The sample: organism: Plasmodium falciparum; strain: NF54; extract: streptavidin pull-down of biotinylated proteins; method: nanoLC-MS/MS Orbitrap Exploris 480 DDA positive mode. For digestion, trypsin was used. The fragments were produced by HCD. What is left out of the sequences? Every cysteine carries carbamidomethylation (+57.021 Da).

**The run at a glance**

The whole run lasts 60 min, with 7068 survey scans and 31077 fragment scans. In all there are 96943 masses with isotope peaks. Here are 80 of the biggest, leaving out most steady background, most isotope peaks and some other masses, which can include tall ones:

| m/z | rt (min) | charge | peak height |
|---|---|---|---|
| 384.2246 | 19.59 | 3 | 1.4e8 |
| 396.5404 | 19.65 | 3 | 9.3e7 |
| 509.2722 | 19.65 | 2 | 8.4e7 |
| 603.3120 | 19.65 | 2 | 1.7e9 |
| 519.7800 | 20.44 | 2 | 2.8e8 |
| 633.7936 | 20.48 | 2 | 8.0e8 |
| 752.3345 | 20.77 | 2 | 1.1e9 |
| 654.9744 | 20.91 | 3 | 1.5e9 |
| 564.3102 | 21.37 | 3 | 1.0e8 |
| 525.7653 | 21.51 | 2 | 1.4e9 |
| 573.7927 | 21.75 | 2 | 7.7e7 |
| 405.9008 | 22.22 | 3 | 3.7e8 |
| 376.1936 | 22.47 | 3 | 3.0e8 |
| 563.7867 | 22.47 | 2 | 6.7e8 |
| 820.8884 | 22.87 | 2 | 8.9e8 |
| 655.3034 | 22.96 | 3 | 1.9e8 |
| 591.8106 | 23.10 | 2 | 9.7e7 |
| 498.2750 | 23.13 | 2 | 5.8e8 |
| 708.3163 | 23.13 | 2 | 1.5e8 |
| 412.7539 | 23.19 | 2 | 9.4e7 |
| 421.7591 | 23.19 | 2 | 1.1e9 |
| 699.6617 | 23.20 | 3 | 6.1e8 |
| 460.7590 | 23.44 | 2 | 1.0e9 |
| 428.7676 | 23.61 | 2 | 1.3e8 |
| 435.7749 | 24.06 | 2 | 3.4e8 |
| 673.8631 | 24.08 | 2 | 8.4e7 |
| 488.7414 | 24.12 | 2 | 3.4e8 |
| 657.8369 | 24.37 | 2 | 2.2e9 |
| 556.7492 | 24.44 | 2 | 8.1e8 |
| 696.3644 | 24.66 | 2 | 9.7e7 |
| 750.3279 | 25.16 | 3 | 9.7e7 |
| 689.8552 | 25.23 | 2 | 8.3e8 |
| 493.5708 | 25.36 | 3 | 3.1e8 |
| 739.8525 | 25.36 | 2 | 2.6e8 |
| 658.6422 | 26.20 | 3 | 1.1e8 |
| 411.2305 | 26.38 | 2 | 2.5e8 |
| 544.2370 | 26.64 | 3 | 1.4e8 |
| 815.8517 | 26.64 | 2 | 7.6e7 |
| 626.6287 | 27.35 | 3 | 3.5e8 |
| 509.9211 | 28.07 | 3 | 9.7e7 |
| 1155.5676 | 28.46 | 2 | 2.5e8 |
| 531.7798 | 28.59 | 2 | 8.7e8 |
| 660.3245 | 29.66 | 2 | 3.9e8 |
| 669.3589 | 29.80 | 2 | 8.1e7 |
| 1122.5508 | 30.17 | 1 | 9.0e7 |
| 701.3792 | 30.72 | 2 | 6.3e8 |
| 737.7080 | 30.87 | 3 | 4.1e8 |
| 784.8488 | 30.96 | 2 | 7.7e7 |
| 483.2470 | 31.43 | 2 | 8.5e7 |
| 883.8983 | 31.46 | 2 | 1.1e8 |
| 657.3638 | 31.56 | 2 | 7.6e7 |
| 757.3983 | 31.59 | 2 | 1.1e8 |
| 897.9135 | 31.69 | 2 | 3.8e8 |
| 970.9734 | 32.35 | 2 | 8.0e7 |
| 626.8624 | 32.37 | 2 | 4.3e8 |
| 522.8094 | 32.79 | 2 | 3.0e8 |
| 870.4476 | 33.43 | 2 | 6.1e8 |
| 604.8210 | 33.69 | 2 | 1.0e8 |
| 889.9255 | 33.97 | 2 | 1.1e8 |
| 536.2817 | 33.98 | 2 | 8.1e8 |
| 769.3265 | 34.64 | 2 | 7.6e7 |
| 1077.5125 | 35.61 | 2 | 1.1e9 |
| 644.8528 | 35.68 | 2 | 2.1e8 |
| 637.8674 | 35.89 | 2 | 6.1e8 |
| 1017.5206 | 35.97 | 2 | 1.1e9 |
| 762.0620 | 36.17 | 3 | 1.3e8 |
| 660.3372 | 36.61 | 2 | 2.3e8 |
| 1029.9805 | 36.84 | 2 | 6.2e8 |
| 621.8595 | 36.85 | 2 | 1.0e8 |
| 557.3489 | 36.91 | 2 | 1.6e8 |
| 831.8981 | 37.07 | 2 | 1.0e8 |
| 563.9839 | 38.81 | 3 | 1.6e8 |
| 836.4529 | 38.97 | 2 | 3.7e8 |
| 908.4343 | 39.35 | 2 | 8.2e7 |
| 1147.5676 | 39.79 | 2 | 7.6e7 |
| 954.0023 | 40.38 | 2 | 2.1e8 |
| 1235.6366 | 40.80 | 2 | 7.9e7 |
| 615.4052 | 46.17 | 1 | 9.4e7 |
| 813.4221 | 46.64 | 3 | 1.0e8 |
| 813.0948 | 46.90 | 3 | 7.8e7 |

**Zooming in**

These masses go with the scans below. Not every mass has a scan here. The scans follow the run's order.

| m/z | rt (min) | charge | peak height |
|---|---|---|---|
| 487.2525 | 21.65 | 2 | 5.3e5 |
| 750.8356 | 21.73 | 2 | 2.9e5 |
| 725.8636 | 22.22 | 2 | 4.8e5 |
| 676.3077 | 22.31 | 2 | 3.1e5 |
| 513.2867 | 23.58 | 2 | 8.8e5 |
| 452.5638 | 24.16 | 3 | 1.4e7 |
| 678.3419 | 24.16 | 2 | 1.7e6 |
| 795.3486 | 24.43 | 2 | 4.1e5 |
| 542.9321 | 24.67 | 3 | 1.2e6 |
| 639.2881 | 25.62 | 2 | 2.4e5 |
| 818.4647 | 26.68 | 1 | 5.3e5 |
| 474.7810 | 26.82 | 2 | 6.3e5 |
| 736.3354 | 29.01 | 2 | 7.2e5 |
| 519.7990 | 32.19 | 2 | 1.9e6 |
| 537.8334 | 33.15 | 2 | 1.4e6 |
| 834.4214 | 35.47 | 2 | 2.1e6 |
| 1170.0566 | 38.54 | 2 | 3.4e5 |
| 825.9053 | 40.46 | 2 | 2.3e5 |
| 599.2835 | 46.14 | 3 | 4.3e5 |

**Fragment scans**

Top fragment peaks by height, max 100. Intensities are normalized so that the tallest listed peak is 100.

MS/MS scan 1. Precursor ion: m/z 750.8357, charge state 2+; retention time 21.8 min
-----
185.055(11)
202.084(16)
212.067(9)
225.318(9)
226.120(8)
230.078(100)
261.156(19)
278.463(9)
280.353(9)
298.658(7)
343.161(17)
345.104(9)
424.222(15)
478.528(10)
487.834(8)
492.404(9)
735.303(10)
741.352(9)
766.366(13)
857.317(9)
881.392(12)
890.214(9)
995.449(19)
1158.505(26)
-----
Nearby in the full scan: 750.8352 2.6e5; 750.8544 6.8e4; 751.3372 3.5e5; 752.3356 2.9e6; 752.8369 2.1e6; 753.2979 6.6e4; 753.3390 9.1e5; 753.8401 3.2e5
Matched peaks: 202.084 (a2), 212.067 (b2-H2O), 230.078 (b2), 261.156 (y2), 343.161 (b3), 345.104 (internal NDD), 424.222 (y3), 735.303 (b6), 766.366 (y6), 881.392 (y7), 995.449 (y8), 1158.505 (y9)
Likeliest peptide: DNIYNDDNIYNK - confident, 99%

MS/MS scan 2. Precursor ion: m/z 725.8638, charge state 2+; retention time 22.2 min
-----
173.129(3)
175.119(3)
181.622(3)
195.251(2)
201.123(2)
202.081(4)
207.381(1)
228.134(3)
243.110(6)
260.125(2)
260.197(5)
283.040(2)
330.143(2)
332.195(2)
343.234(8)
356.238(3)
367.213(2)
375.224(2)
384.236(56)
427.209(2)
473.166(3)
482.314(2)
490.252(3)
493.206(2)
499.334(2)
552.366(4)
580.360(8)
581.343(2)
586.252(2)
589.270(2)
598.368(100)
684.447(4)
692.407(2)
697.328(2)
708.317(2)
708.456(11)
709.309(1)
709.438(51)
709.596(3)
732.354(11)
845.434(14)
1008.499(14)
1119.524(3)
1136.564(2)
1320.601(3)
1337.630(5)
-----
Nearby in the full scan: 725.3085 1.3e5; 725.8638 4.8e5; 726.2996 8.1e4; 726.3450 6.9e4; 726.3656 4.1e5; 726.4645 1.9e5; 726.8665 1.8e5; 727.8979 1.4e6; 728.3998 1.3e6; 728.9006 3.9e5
Matched peaks: 173.129 (a2), 201.123 (b2), 260.197 (y2), 375.224 (y3), 490.252 (y4), 732.354 (y6), 845.434 (y7), 1008.499 (y8), 1119.524 (y9-NH3), 1136.564 (y9), 1320.601 (y11-NH3), 1337.630 (y11)
Likeliest peptide: ISNQYINQDDIK - confident, 99%

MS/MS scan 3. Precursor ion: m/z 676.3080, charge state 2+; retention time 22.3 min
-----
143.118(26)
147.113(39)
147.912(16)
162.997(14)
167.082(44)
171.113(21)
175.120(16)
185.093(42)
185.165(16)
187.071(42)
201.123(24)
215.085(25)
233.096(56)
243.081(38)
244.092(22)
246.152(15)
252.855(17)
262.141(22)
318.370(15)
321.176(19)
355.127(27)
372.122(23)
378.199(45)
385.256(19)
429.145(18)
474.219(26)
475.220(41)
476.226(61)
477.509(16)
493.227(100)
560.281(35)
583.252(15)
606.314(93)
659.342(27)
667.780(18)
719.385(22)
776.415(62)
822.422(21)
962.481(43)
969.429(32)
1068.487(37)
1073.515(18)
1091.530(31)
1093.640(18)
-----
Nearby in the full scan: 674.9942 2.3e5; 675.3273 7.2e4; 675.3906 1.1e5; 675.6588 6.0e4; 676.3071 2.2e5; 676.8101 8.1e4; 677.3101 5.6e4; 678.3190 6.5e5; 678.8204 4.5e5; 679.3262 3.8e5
Matched peaks: 143.118 (internal GI-CO), 147.113 (y1), 171.113 (internal GI), 187.071 (internal EG), 233.096 (a2), 243.081 (b2-H2O), 244.092 (internal GEG), 321.176 (y3), 372.122 (b3-H2O), 378.199 (y4), 429.145 (b4-H2O), 475.220 (y5-H2O), 493.227 (y5), 606.314 (y6), 719.385 (y7), 776.415 (y8), 962.481 (y10), 1073.515 (y11-H2O), 1091.530 (y11)
Likeliest peptide: EMEGEGILN[+0.9840]GSSK - confident, 99%

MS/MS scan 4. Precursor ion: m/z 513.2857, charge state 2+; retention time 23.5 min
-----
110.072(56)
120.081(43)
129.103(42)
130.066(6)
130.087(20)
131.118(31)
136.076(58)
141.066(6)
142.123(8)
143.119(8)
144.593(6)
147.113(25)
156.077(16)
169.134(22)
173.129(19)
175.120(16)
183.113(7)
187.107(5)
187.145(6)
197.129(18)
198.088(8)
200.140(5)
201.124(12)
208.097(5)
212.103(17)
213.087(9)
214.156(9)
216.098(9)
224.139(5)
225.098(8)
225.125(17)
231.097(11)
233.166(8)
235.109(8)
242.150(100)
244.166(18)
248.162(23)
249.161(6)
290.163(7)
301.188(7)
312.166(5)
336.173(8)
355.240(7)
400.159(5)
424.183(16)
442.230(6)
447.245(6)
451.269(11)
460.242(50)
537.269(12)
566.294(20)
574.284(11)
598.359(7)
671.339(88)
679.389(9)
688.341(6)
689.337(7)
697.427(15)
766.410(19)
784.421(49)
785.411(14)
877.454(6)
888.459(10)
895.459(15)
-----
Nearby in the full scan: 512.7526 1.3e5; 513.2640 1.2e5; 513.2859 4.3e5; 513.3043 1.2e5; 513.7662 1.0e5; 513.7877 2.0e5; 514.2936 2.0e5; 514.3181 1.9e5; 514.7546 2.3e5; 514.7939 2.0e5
Matched peaks: 129.103 (y1-H2O), 130.087 (y1-NH3), 147.113 (y1), 212.103 (internal PN), 213.087 (internal PD), 214.156 (a2), 224.139 (b2-H2O), 225.125 (b2-NH3), 242.150 (b2), 248.162 (y2), 336.173 (y6(2+)), 355.240 (b3), 424.183 (internal PNPD), 442.230 (y4-H2O), 460.242 (y4), 574.284 (y5), 671.339 (y6), 766.410 (y7-H2O), 784.421 (y7), 895.459 (y8-NH3)
Likeliest peptide: IQLPNPDTK - confident, 99%

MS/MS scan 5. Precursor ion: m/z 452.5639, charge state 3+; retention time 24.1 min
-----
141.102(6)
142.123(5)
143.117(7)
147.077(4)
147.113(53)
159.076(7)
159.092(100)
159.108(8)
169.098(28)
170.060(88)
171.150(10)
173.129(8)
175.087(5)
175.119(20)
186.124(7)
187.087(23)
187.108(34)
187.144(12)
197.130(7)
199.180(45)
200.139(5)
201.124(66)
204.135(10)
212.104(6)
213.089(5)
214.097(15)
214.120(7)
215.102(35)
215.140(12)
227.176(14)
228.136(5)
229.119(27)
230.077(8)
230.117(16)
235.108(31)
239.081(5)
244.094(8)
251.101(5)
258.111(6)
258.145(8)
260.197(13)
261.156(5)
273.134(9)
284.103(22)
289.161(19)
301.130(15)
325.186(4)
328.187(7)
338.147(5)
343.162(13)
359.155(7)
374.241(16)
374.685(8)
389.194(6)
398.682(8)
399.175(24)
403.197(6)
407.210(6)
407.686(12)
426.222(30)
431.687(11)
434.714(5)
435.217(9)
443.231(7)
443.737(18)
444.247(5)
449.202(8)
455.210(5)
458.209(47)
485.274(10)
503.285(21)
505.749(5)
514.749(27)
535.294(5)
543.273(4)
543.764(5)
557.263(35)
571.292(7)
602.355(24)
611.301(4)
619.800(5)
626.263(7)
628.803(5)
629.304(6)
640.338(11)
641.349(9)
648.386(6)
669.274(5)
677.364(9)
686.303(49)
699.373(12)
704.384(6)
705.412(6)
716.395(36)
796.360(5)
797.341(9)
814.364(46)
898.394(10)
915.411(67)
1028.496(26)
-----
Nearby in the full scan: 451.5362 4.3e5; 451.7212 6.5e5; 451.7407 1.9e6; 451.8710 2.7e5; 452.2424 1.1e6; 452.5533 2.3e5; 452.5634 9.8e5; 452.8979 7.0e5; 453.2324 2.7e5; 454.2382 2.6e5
Matched peaks: 175.119 (y1), 187.108 (a2), 215.102 (b2), 289.161 (y2), 328.187 (b3), 359.155 (internal TQE), 398.682 (y6-H2O(2+)), 399.175 (y6-NH3(2+)), 407.686 (y6(2+)), 426.222 (y3), 449.202 (y7-H2O(2+)), 458.209 (y7(2+)), 505.749 (y8-H2O(2+)), 514.749 (y8(2+)), 557.263 (y4), 571.292 (y9(2+)), 619.800 (y10-H2O(2+)), 628.803 (y10(2+)), 629.304 (y10(2+) 13C), 669.274 (y5-NH3), 686.303 (y5), 796.360 (y6-H2O), 797.341 (y6-NH3), 814.364 (y6), 898.394 (y7-NH3), 915.411 (y7), 1028.496 (y8)
Likeliest peptide: VDILTQEMHNR - confident, 99%
Looks chimeric with: WNVENIK, charge 2, m/z 451.74; its peaks: 147.113 (y1), 260.197 (y2), 301.130 (b2), 374.241 (y3), 503.285 (y4), 602.355 (y5), 716.395 (y6)

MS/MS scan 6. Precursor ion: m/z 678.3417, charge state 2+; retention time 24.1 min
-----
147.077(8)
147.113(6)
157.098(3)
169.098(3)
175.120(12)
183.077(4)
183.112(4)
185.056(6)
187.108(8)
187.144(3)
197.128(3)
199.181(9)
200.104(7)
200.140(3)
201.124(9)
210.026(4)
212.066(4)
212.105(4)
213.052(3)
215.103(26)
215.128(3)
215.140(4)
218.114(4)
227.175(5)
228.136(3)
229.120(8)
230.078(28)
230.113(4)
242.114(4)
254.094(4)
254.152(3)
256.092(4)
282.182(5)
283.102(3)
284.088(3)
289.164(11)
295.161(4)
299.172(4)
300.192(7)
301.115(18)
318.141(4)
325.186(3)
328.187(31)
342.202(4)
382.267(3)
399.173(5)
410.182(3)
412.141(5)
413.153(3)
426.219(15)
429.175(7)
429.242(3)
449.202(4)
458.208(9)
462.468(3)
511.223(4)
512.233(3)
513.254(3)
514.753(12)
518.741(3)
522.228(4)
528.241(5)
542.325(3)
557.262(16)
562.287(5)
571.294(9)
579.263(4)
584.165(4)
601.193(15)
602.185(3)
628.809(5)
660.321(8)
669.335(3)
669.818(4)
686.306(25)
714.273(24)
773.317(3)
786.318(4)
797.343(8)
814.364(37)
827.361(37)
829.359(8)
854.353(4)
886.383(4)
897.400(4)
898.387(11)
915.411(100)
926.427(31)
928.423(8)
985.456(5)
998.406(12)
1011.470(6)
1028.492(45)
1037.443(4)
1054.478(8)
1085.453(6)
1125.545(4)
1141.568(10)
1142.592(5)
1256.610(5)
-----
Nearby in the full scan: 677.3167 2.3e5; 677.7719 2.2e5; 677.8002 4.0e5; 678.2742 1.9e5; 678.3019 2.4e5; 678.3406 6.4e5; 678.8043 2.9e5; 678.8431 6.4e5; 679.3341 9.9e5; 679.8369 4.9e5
The same neutral mass as scan 5, in a different charge state and at about the same time. Shared peaks include scan 5's y5, y6, y7, y7(2+), y8, y8(2+), y9(2+) and y10(2+).
Matched peaks: 175.120 (y1), 187.108 (a2), 187.144 (internal LT-CO), 197.128 (internal LT-H2O), 199.181 (internal IL-CO), 201.124 (internal DI-CO), 212.105 (internal TQ-H2O), 215.103 (b2), 215.140 (internal LT), 227.175 (internal IL), 229.120 (internal DI), 230.113 (internal TQ), 289.164 (y2), 300.192 (a3), 328.187 (b3), 342.202 (internal DIL), 399.173 (y6-NH3(2+)), 426.219 (y3), 449.202 (y7-H2O(2+)), 458.208 (y7(2+)), 514.753 (y8(2+)), 542.325 (b5), 557.262 (y4), 562.287 (y9-H2O(2+)), 571.294 (y9(2+)), 628.809 (y10(2+)), 669.335 (precursor-H2O(2+)), 686.306 (y5), 797.343 (y6-NH3), 814.364 (y6), 897.400 (y7-H2O), 898.387 (y7-NH3), 915.411 (y7), 1011.470 (y8-NH3), 1028.492 (y8), 1141.568 (y9), 1256.610 (y10)
Likeliest peptide: VDILTQEMHNR - confident, 99%

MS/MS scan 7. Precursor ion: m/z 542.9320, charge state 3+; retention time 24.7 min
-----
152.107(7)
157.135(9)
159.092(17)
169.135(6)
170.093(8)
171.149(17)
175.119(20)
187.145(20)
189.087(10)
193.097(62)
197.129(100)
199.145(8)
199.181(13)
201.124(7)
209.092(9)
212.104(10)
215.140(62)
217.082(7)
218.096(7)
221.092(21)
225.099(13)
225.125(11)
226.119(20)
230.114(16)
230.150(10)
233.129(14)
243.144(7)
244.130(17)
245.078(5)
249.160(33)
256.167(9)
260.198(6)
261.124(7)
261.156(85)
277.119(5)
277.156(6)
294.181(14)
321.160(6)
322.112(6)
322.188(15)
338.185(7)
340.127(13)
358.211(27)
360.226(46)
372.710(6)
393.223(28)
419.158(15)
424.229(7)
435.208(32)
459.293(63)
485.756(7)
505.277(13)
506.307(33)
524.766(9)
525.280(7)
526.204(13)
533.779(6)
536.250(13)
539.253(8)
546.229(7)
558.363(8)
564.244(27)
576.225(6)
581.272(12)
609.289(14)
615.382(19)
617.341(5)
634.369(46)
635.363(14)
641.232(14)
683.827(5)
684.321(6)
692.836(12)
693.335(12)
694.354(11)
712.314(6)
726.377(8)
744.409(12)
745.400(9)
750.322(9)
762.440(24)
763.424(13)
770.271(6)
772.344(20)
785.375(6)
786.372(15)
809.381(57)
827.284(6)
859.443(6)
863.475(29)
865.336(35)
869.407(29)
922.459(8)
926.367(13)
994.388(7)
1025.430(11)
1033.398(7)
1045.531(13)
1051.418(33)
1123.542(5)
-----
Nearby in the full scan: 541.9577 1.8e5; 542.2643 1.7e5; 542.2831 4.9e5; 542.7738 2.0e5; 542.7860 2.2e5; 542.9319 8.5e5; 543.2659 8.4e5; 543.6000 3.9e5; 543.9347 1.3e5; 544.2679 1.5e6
Matched peaks: 159.092 (imm W), 215.140 (a2), 225.125 (b2-H2O), 230.150 (y4(2+)), 243.144 (y2-H2O), 244.130 (y2-NH3), 256.167 (internal GVV), 261.156 (y2), 322.112 (internal DSH-H2O), 340.127 (internal DSH), 360.226 (y3), 372.710 (y7(2+)), 459.293 (y4), 526.204 (b9-H2O(2+)), 558.363 (y5), 564.244 (b5-H2O), 615.382 (y6), 683.827 (b12(2+)), 684.321 (y12-NH3(2+)), 692.836 (y12(2+)), 693.335 (y12(2+) 13C), 750.322 (b6-H2O), 859.443 (y8), 865.336 (b7-H2O), 994.388 (b8-H2O), 1045.531 (y9), 1051.418 (b9-H2O)
Likeliest peptide: EIDSHWDEGVVVNK - confident, 99%
Looks chimeric with: GYTQQLAFR, charge 2, m/z 542.28; its peaks: 175.119 (y1), 221.092 (b2), 322.188 (y2), 393.223 (y3), 506.307 (y4), 634.369 (y5), 863.475 (y7)

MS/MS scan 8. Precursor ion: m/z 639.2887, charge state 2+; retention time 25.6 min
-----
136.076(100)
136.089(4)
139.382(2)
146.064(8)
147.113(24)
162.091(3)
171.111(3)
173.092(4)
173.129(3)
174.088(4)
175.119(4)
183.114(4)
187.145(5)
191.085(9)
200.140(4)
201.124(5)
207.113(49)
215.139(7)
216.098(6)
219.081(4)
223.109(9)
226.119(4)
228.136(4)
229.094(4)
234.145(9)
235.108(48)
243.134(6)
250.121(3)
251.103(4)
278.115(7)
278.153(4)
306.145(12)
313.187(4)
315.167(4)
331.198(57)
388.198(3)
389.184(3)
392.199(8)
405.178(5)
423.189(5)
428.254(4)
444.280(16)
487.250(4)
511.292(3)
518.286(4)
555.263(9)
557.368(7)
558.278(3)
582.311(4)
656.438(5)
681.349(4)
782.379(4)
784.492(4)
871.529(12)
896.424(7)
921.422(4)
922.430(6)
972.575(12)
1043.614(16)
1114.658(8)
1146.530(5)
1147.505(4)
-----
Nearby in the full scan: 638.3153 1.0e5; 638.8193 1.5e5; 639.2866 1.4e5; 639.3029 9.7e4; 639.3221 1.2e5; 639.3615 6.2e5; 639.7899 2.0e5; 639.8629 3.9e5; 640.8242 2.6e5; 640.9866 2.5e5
Matched peaks: 136.076 (imm Y), 147.113 (y1), 191.085 (a2), 219.081 (b2), 278.153 (y2), 392.199 (y3), 555.263 (y4), 782.379 (y6), 896.424 (y7), 1146.530 (y9)
Likeliest peptide: MSYNNLYNMK - confident, 99%

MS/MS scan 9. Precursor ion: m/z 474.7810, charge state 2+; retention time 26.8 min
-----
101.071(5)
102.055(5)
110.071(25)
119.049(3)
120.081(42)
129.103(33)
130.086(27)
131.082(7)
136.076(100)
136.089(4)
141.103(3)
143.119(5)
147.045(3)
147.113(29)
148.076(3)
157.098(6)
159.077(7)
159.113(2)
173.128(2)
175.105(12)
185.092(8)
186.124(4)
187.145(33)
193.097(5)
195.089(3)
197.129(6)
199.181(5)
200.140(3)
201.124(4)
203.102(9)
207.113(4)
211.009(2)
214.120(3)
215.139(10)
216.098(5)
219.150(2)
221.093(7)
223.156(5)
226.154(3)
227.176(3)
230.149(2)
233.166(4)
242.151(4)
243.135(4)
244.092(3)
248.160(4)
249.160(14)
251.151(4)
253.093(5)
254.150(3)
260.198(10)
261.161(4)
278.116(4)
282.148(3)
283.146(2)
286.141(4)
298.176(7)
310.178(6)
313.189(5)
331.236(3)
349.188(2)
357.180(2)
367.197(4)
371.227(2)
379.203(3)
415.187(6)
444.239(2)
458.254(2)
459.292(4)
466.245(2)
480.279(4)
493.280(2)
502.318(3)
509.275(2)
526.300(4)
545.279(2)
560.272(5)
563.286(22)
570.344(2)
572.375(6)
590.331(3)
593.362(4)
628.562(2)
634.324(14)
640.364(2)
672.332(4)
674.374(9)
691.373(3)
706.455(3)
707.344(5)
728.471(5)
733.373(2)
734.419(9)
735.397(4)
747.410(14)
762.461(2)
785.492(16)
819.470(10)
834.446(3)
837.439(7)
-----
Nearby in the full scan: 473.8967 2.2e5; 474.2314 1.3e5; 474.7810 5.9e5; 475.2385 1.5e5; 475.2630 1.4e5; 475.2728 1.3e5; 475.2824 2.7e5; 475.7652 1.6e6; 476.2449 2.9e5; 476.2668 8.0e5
Matched peaks: 101.071 (imm Q), 129.103 (y1-H2O), 130.086 (y1-NH3), 136.076 (imm Y), 147.113 (y1), 193.097 (a2), 214.120 (internal GGV), 221.093 (b2), 230.149 (y4(2+)), 260.198 (y2), 278.116 (b3), 313.189 (internal LQA), 331.236 (y3), 459.292 (y4), 572.375 (y5), 672.332 (b7-NH3), 728.471 (y7), 785.492 (y8)
Likeliest peptide: YGGVLQAIK - confident, 99%

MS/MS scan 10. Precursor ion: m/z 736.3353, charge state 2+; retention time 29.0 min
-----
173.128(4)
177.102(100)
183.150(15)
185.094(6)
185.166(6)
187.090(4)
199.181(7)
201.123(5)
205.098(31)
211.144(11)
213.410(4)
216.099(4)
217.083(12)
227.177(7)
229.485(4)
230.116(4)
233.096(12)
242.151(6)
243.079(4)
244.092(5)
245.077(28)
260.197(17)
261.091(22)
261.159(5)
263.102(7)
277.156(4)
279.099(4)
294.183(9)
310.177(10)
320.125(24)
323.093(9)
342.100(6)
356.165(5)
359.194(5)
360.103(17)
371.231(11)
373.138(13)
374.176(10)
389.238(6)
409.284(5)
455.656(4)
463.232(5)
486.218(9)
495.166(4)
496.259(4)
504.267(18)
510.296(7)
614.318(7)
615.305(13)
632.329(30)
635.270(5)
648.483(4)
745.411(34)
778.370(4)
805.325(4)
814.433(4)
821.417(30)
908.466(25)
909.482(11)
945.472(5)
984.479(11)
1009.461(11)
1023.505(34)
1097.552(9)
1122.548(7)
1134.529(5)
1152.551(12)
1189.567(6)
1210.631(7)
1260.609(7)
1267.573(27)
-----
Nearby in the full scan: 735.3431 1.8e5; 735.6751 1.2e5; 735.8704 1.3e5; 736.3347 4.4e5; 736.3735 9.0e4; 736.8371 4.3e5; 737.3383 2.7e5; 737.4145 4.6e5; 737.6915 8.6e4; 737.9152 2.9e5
Matched peaks: 177.102 (a2), 187.090 (b2-H2O), 205.098 (b2), 216.099 (internal QD-CO), 217.083 (internal DE-CO), 242.151 (internal IQ), 244.092 (internal QD), 245.077 (internal DE), 260.197 (y2), 263.102 (internal FD), 277.156 (internal YI), 279.099 (internal DY), 320.125 (b3), 360.103 (internal DED), 371.231 (y3-H2O), 373.138 (internal QDE), 389.238 (y3), 486.218 (internal IQDE), 504.267 (y4), 614.318 (y5-H2O), 615.305 (y5-NH3), 632.329 (y5), 745.411 (y6), 1023.505 (y8), 1134.529 (y9-H2O), 1152.551 (y9), 1267.573 (y10)
Likeliest peptide: GFDEDYIQDEIK - confident, 99%

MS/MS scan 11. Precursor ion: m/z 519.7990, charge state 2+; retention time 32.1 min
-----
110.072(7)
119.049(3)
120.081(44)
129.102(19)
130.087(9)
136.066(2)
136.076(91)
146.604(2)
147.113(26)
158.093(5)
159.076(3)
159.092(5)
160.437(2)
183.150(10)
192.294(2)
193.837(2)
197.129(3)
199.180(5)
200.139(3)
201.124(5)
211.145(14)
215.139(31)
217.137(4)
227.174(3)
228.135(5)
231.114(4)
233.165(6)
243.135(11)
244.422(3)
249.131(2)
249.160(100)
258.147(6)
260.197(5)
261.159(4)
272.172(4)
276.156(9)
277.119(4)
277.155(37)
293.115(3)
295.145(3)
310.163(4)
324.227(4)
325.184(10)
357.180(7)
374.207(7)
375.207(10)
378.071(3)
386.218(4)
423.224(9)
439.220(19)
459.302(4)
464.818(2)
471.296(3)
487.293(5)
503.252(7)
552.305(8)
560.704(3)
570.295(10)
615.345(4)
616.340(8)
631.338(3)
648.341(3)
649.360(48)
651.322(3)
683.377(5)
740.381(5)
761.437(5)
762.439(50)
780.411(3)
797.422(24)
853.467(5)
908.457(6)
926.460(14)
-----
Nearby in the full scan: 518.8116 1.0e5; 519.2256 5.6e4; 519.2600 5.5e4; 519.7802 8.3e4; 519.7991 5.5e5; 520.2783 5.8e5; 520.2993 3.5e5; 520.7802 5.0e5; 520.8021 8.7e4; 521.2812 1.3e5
Matched peaks: 129.102 (y1-H2O), 130.087 (y1-NH3), 136.076 (imm Y), 147.113 (y1), 183.150 (internal LP-CO), 199.180 (internal IL-CO), 211.145 (internal LP), 227.174 (internal IL), 249.160 (a2), 258.147 (y2-H2O), 276.156 (y2), 277.155 (b2), 293.115 (internal YE), 324.227 (internal ILP), 325.184 (y5(2+)), 374.207 (internal PLY), 439.220 (y3), 459.302 (a4), 487.293 (b4), 503.252 (internal PLYE), 552.305 (y4), 631.338 (y5-H2O), 649.360 (y5), 762.439 (y6)
Likeliest peptide: YILPLYEK - confident, 99%
Looks chimeric with: LENLFFEK, charge 2, m/z 520.28; its peaks: 243.135 (b2), 357.180 (b3), 423.224 (y3), 570.295 (y4), 683.377 (y5), 797.422 (y6), 926.460 (y7)

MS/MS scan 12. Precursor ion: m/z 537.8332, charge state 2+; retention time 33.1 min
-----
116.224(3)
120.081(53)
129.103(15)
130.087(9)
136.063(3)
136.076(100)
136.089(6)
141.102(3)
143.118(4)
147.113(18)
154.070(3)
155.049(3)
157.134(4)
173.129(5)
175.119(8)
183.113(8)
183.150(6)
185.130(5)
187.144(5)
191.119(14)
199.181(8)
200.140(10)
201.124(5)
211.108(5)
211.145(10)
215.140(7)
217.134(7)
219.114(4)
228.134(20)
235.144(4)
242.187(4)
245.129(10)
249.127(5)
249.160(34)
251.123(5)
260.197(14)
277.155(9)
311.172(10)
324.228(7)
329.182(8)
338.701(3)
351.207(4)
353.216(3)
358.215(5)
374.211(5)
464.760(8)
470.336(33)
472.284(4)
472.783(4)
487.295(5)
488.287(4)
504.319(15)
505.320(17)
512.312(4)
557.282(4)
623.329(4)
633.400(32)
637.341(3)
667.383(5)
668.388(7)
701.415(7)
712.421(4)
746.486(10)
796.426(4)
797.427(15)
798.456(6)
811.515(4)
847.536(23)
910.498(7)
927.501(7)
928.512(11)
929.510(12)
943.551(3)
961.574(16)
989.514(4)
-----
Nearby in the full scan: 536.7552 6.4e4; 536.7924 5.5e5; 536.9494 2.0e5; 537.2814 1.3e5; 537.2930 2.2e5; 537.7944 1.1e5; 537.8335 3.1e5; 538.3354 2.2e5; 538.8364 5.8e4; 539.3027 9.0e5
Matched peaks: 129.103 (y1-H2O), 130.087 (y1-NH3), 136.076 (imm Y), 147.113 (y1), 183.150 (internal PL-CO), 187.144 (internal TI-CO), 200.140 (a2), 211.108 (b2-NH3), 211.145 (internal PL), 215.140 (internal TI), 228.134 (b2), 242.187 (y2-H2O), 249.160 (internal IY-CO), 260.197 (y2), 277.155 (internal IY), 311.172 (b3-H2O), 324.228 (internal PLL), 329.182 (b3), 374.211 (internal IYP), 470.336 (y4), 472.284 (y8-H2O(2+)), 472.783 (y8-NH3(2+)), 487.295 (internal IYPL), 633.400 (y5), 746.486 (y6), 847.536 (y7), 961.574 (y8)
Likeliest peptide: INTIYPLLK - confident, 99%

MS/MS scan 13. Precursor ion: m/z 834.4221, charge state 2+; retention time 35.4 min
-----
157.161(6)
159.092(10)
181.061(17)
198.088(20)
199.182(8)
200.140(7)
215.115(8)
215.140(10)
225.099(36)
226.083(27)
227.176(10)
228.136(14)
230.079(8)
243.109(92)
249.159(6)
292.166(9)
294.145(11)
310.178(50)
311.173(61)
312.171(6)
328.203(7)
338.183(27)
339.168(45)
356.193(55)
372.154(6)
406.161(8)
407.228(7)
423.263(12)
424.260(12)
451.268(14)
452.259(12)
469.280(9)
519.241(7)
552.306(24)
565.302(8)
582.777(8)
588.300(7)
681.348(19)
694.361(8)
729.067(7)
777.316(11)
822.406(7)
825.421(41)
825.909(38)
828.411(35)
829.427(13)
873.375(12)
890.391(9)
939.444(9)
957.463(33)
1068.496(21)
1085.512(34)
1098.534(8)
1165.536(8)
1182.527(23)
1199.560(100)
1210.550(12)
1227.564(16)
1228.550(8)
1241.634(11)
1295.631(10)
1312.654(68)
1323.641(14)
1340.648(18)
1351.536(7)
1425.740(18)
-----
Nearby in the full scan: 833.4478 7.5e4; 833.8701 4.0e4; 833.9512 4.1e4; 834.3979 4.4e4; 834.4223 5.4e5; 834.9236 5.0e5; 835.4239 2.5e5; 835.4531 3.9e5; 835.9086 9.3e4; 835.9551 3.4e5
Matched peaks: 199.182 (internal IL-CO), 200.140 (internal NI-CO), 215.115 (a2), 225.099 (b2-H2O), 226.083 (b2-NH3), 227.176 (internal IL), 228.136 (internal NI), 243.109 (b2), 292.166 (y2-H2O), 310.178 (y2), 328.203 (a3), 338.183 (b3-H2O), 339.168 (b3-NH3), 356.193 (b3), 372.154 (internal NQE), 406.161 (internal EFE), 423.263 (y3), 451.268 (b4-H2O), 452.259 (b4-NH3), 469.280 (b4), 552.306 (y4), 565.302 (b5-H2O), 681.348 (y5), 694.361 (b6-NH3), 822.406 (b7-H2O), 825.421 (precursor-H2O(2+)), 825.909 (precursor-NH3(2+)), 828.411 (y6), 939.444 (y7-H2O), 957.463 (y7), 1068.496 (y8-NH3), 1085.512 (y8), 1098.534 (b9-H2O), 1182.527 (y9-NH3), 1199.560 (y9), 1227.564 (b10-H2O), 1228.550 (b10-NH3), 1295.631 (y10-NH3), 1312.654 (y10), 1340.648 (b11-H2O), 1425.740 (y11)
Likeliest peptide: QNILNQEFEELYK - confident, 99%

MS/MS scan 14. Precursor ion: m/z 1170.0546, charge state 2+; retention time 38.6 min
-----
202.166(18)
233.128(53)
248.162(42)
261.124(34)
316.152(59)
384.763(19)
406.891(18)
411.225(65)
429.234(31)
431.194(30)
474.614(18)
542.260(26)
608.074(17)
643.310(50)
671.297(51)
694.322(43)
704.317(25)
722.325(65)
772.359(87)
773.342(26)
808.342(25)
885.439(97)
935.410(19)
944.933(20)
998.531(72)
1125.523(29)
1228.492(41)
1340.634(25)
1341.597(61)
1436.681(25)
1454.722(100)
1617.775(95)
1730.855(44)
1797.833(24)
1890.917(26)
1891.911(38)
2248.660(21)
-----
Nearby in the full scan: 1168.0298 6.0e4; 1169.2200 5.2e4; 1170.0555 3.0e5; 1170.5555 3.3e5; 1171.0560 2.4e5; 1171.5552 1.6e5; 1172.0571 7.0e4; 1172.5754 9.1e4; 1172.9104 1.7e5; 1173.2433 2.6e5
Matched peaks: 233.128 (a2), 248.162 (y2), 261.124 (b2), 411.225 (y3), 431.194 (b4-H2O), 542.260 (y4), 643.310 (y5), 694.322 (a6), 704.317 (b6-H2O), 722.325 (b6), 772.359 (y6), 885.439 (y7), 998.531 (y8), 1228.492 (b10), 1341.597 (b11), 1436.681 (y12-H2O), 1454.722 (y12), 1617.775 (y13), 1730.855 (y14), 1797.833 (b15), 1890.917 (y15), 1891.911 (y15 13C)
Likeliest peptide: YPSTCLYNDNIIIETMYTK - confident, 99%

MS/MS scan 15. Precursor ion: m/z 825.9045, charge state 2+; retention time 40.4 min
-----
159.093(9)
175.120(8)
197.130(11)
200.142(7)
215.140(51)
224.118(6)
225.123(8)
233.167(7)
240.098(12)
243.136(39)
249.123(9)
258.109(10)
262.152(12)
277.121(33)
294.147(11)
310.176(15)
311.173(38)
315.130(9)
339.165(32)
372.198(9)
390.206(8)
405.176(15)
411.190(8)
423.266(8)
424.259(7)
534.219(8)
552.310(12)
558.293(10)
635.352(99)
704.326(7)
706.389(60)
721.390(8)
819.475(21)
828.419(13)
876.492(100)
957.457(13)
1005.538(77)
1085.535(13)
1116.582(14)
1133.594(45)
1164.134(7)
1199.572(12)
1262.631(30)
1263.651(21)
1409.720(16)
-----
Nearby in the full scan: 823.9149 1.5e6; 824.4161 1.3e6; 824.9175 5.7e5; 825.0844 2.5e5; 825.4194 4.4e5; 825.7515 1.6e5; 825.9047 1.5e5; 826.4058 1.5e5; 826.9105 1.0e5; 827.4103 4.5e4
Against scan 13, the neutral mass is about 17.04 Da lighter. Shared peaks include scan 13's y2, y3, y4, y6, y7, y8 and y9. Moved by the same mass: scan 13's b3 to 339.165.
Matched peaks: 310.176 (y2), 311.173 (a3), 339.165 (b3), 423.266 (y3), 552.310 (y4), 828.419 (y6), 957.457 (y7), 1085.535 (y8), 1199.572 (y9)
Likeliest peptide: [-17.0265]-QNILNQEFEELYK - confident, 98%

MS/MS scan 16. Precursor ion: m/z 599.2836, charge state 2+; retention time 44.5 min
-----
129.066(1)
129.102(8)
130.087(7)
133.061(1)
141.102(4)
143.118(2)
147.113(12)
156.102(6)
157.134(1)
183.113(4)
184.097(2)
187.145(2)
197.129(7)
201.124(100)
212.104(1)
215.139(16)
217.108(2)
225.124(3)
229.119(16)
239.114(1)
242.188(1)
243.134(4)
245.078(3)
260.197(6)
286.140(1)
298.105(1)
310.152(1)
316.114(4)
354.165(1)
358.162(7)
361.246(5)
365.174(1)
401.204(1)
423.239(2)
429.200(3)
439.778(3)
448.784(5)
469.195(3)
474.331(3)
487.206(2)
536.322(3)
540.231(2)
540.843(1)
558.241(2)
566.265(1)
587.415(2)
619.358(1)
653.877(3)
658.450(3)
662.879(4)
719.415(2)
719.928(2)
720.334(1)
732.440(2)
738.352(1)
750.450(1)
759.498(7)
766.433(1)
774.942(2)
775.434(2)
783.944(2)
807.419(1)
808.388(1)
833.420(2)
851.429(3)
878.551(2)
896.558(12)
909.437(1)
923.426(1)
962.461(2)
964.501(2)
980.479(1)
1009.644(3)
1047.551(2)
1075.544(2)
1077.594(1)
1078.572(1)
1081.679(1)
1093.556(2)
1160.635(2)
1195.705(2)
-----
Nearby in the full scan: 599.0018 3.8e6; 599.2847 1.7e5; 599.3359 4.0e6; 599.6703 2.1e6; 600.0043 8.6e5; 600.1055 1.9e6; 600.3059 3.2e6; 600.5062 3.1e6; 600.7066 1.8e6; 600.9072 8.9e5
Matched peaks: no assignments
Likeliest peptide: unidentified
A peptide near this m/z would explain some peaks: DIEIEDAIHTAILTLK, charge 3, m/z 599.00; its peaks: 147.113 (y1), 229.119 (b2), 260.197 (y2), 358.162 (b3), 361.246 (y3), 474.331 (y4), 587.415 (y5), 658.450 (y6), 759.498 (y7), 896.558 (y8), 1009.644 (y9), 1195.705 (y11)

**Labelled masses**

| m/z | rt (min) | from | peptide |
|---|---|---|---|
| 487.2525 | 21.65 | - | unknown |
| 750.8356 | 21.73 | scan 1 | DNIYNDDNIYNK |
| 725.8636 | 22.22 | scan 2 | ISNQYINQDDIK |
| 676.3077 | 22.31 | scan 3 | EMEGEGILN[+0.9840]GSSK |
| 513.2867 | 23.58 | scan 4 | IQLPNPDTK |
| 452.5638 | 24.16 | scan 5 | VDILTQEMHNR |
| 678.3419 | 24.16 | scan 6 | VDILTQEMHNR |
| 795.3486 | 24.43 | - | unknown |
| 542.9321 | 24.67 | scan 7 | EIDSHWDEGVVVNK |
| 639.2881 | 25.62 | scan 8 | MSYNNLYNMK |
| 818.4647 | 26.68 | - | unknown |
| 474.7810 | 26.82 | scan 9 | YGGVLQAIK |
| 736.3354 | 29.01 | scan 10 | GFDEDYIQDEIK |
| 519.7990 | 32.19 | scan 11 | YILPLYEK |
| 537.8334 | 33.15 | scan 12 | INTIYPLLK |
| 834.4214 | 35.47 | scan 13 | QNILNQEFEELYK |
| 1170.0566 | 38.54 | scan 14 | YPSTCLYNDNIIIETMYTK |
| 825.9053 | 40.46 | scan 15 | [-17.0265]-QNILNQEFEELYK |
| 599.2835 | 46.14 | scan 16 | unknown |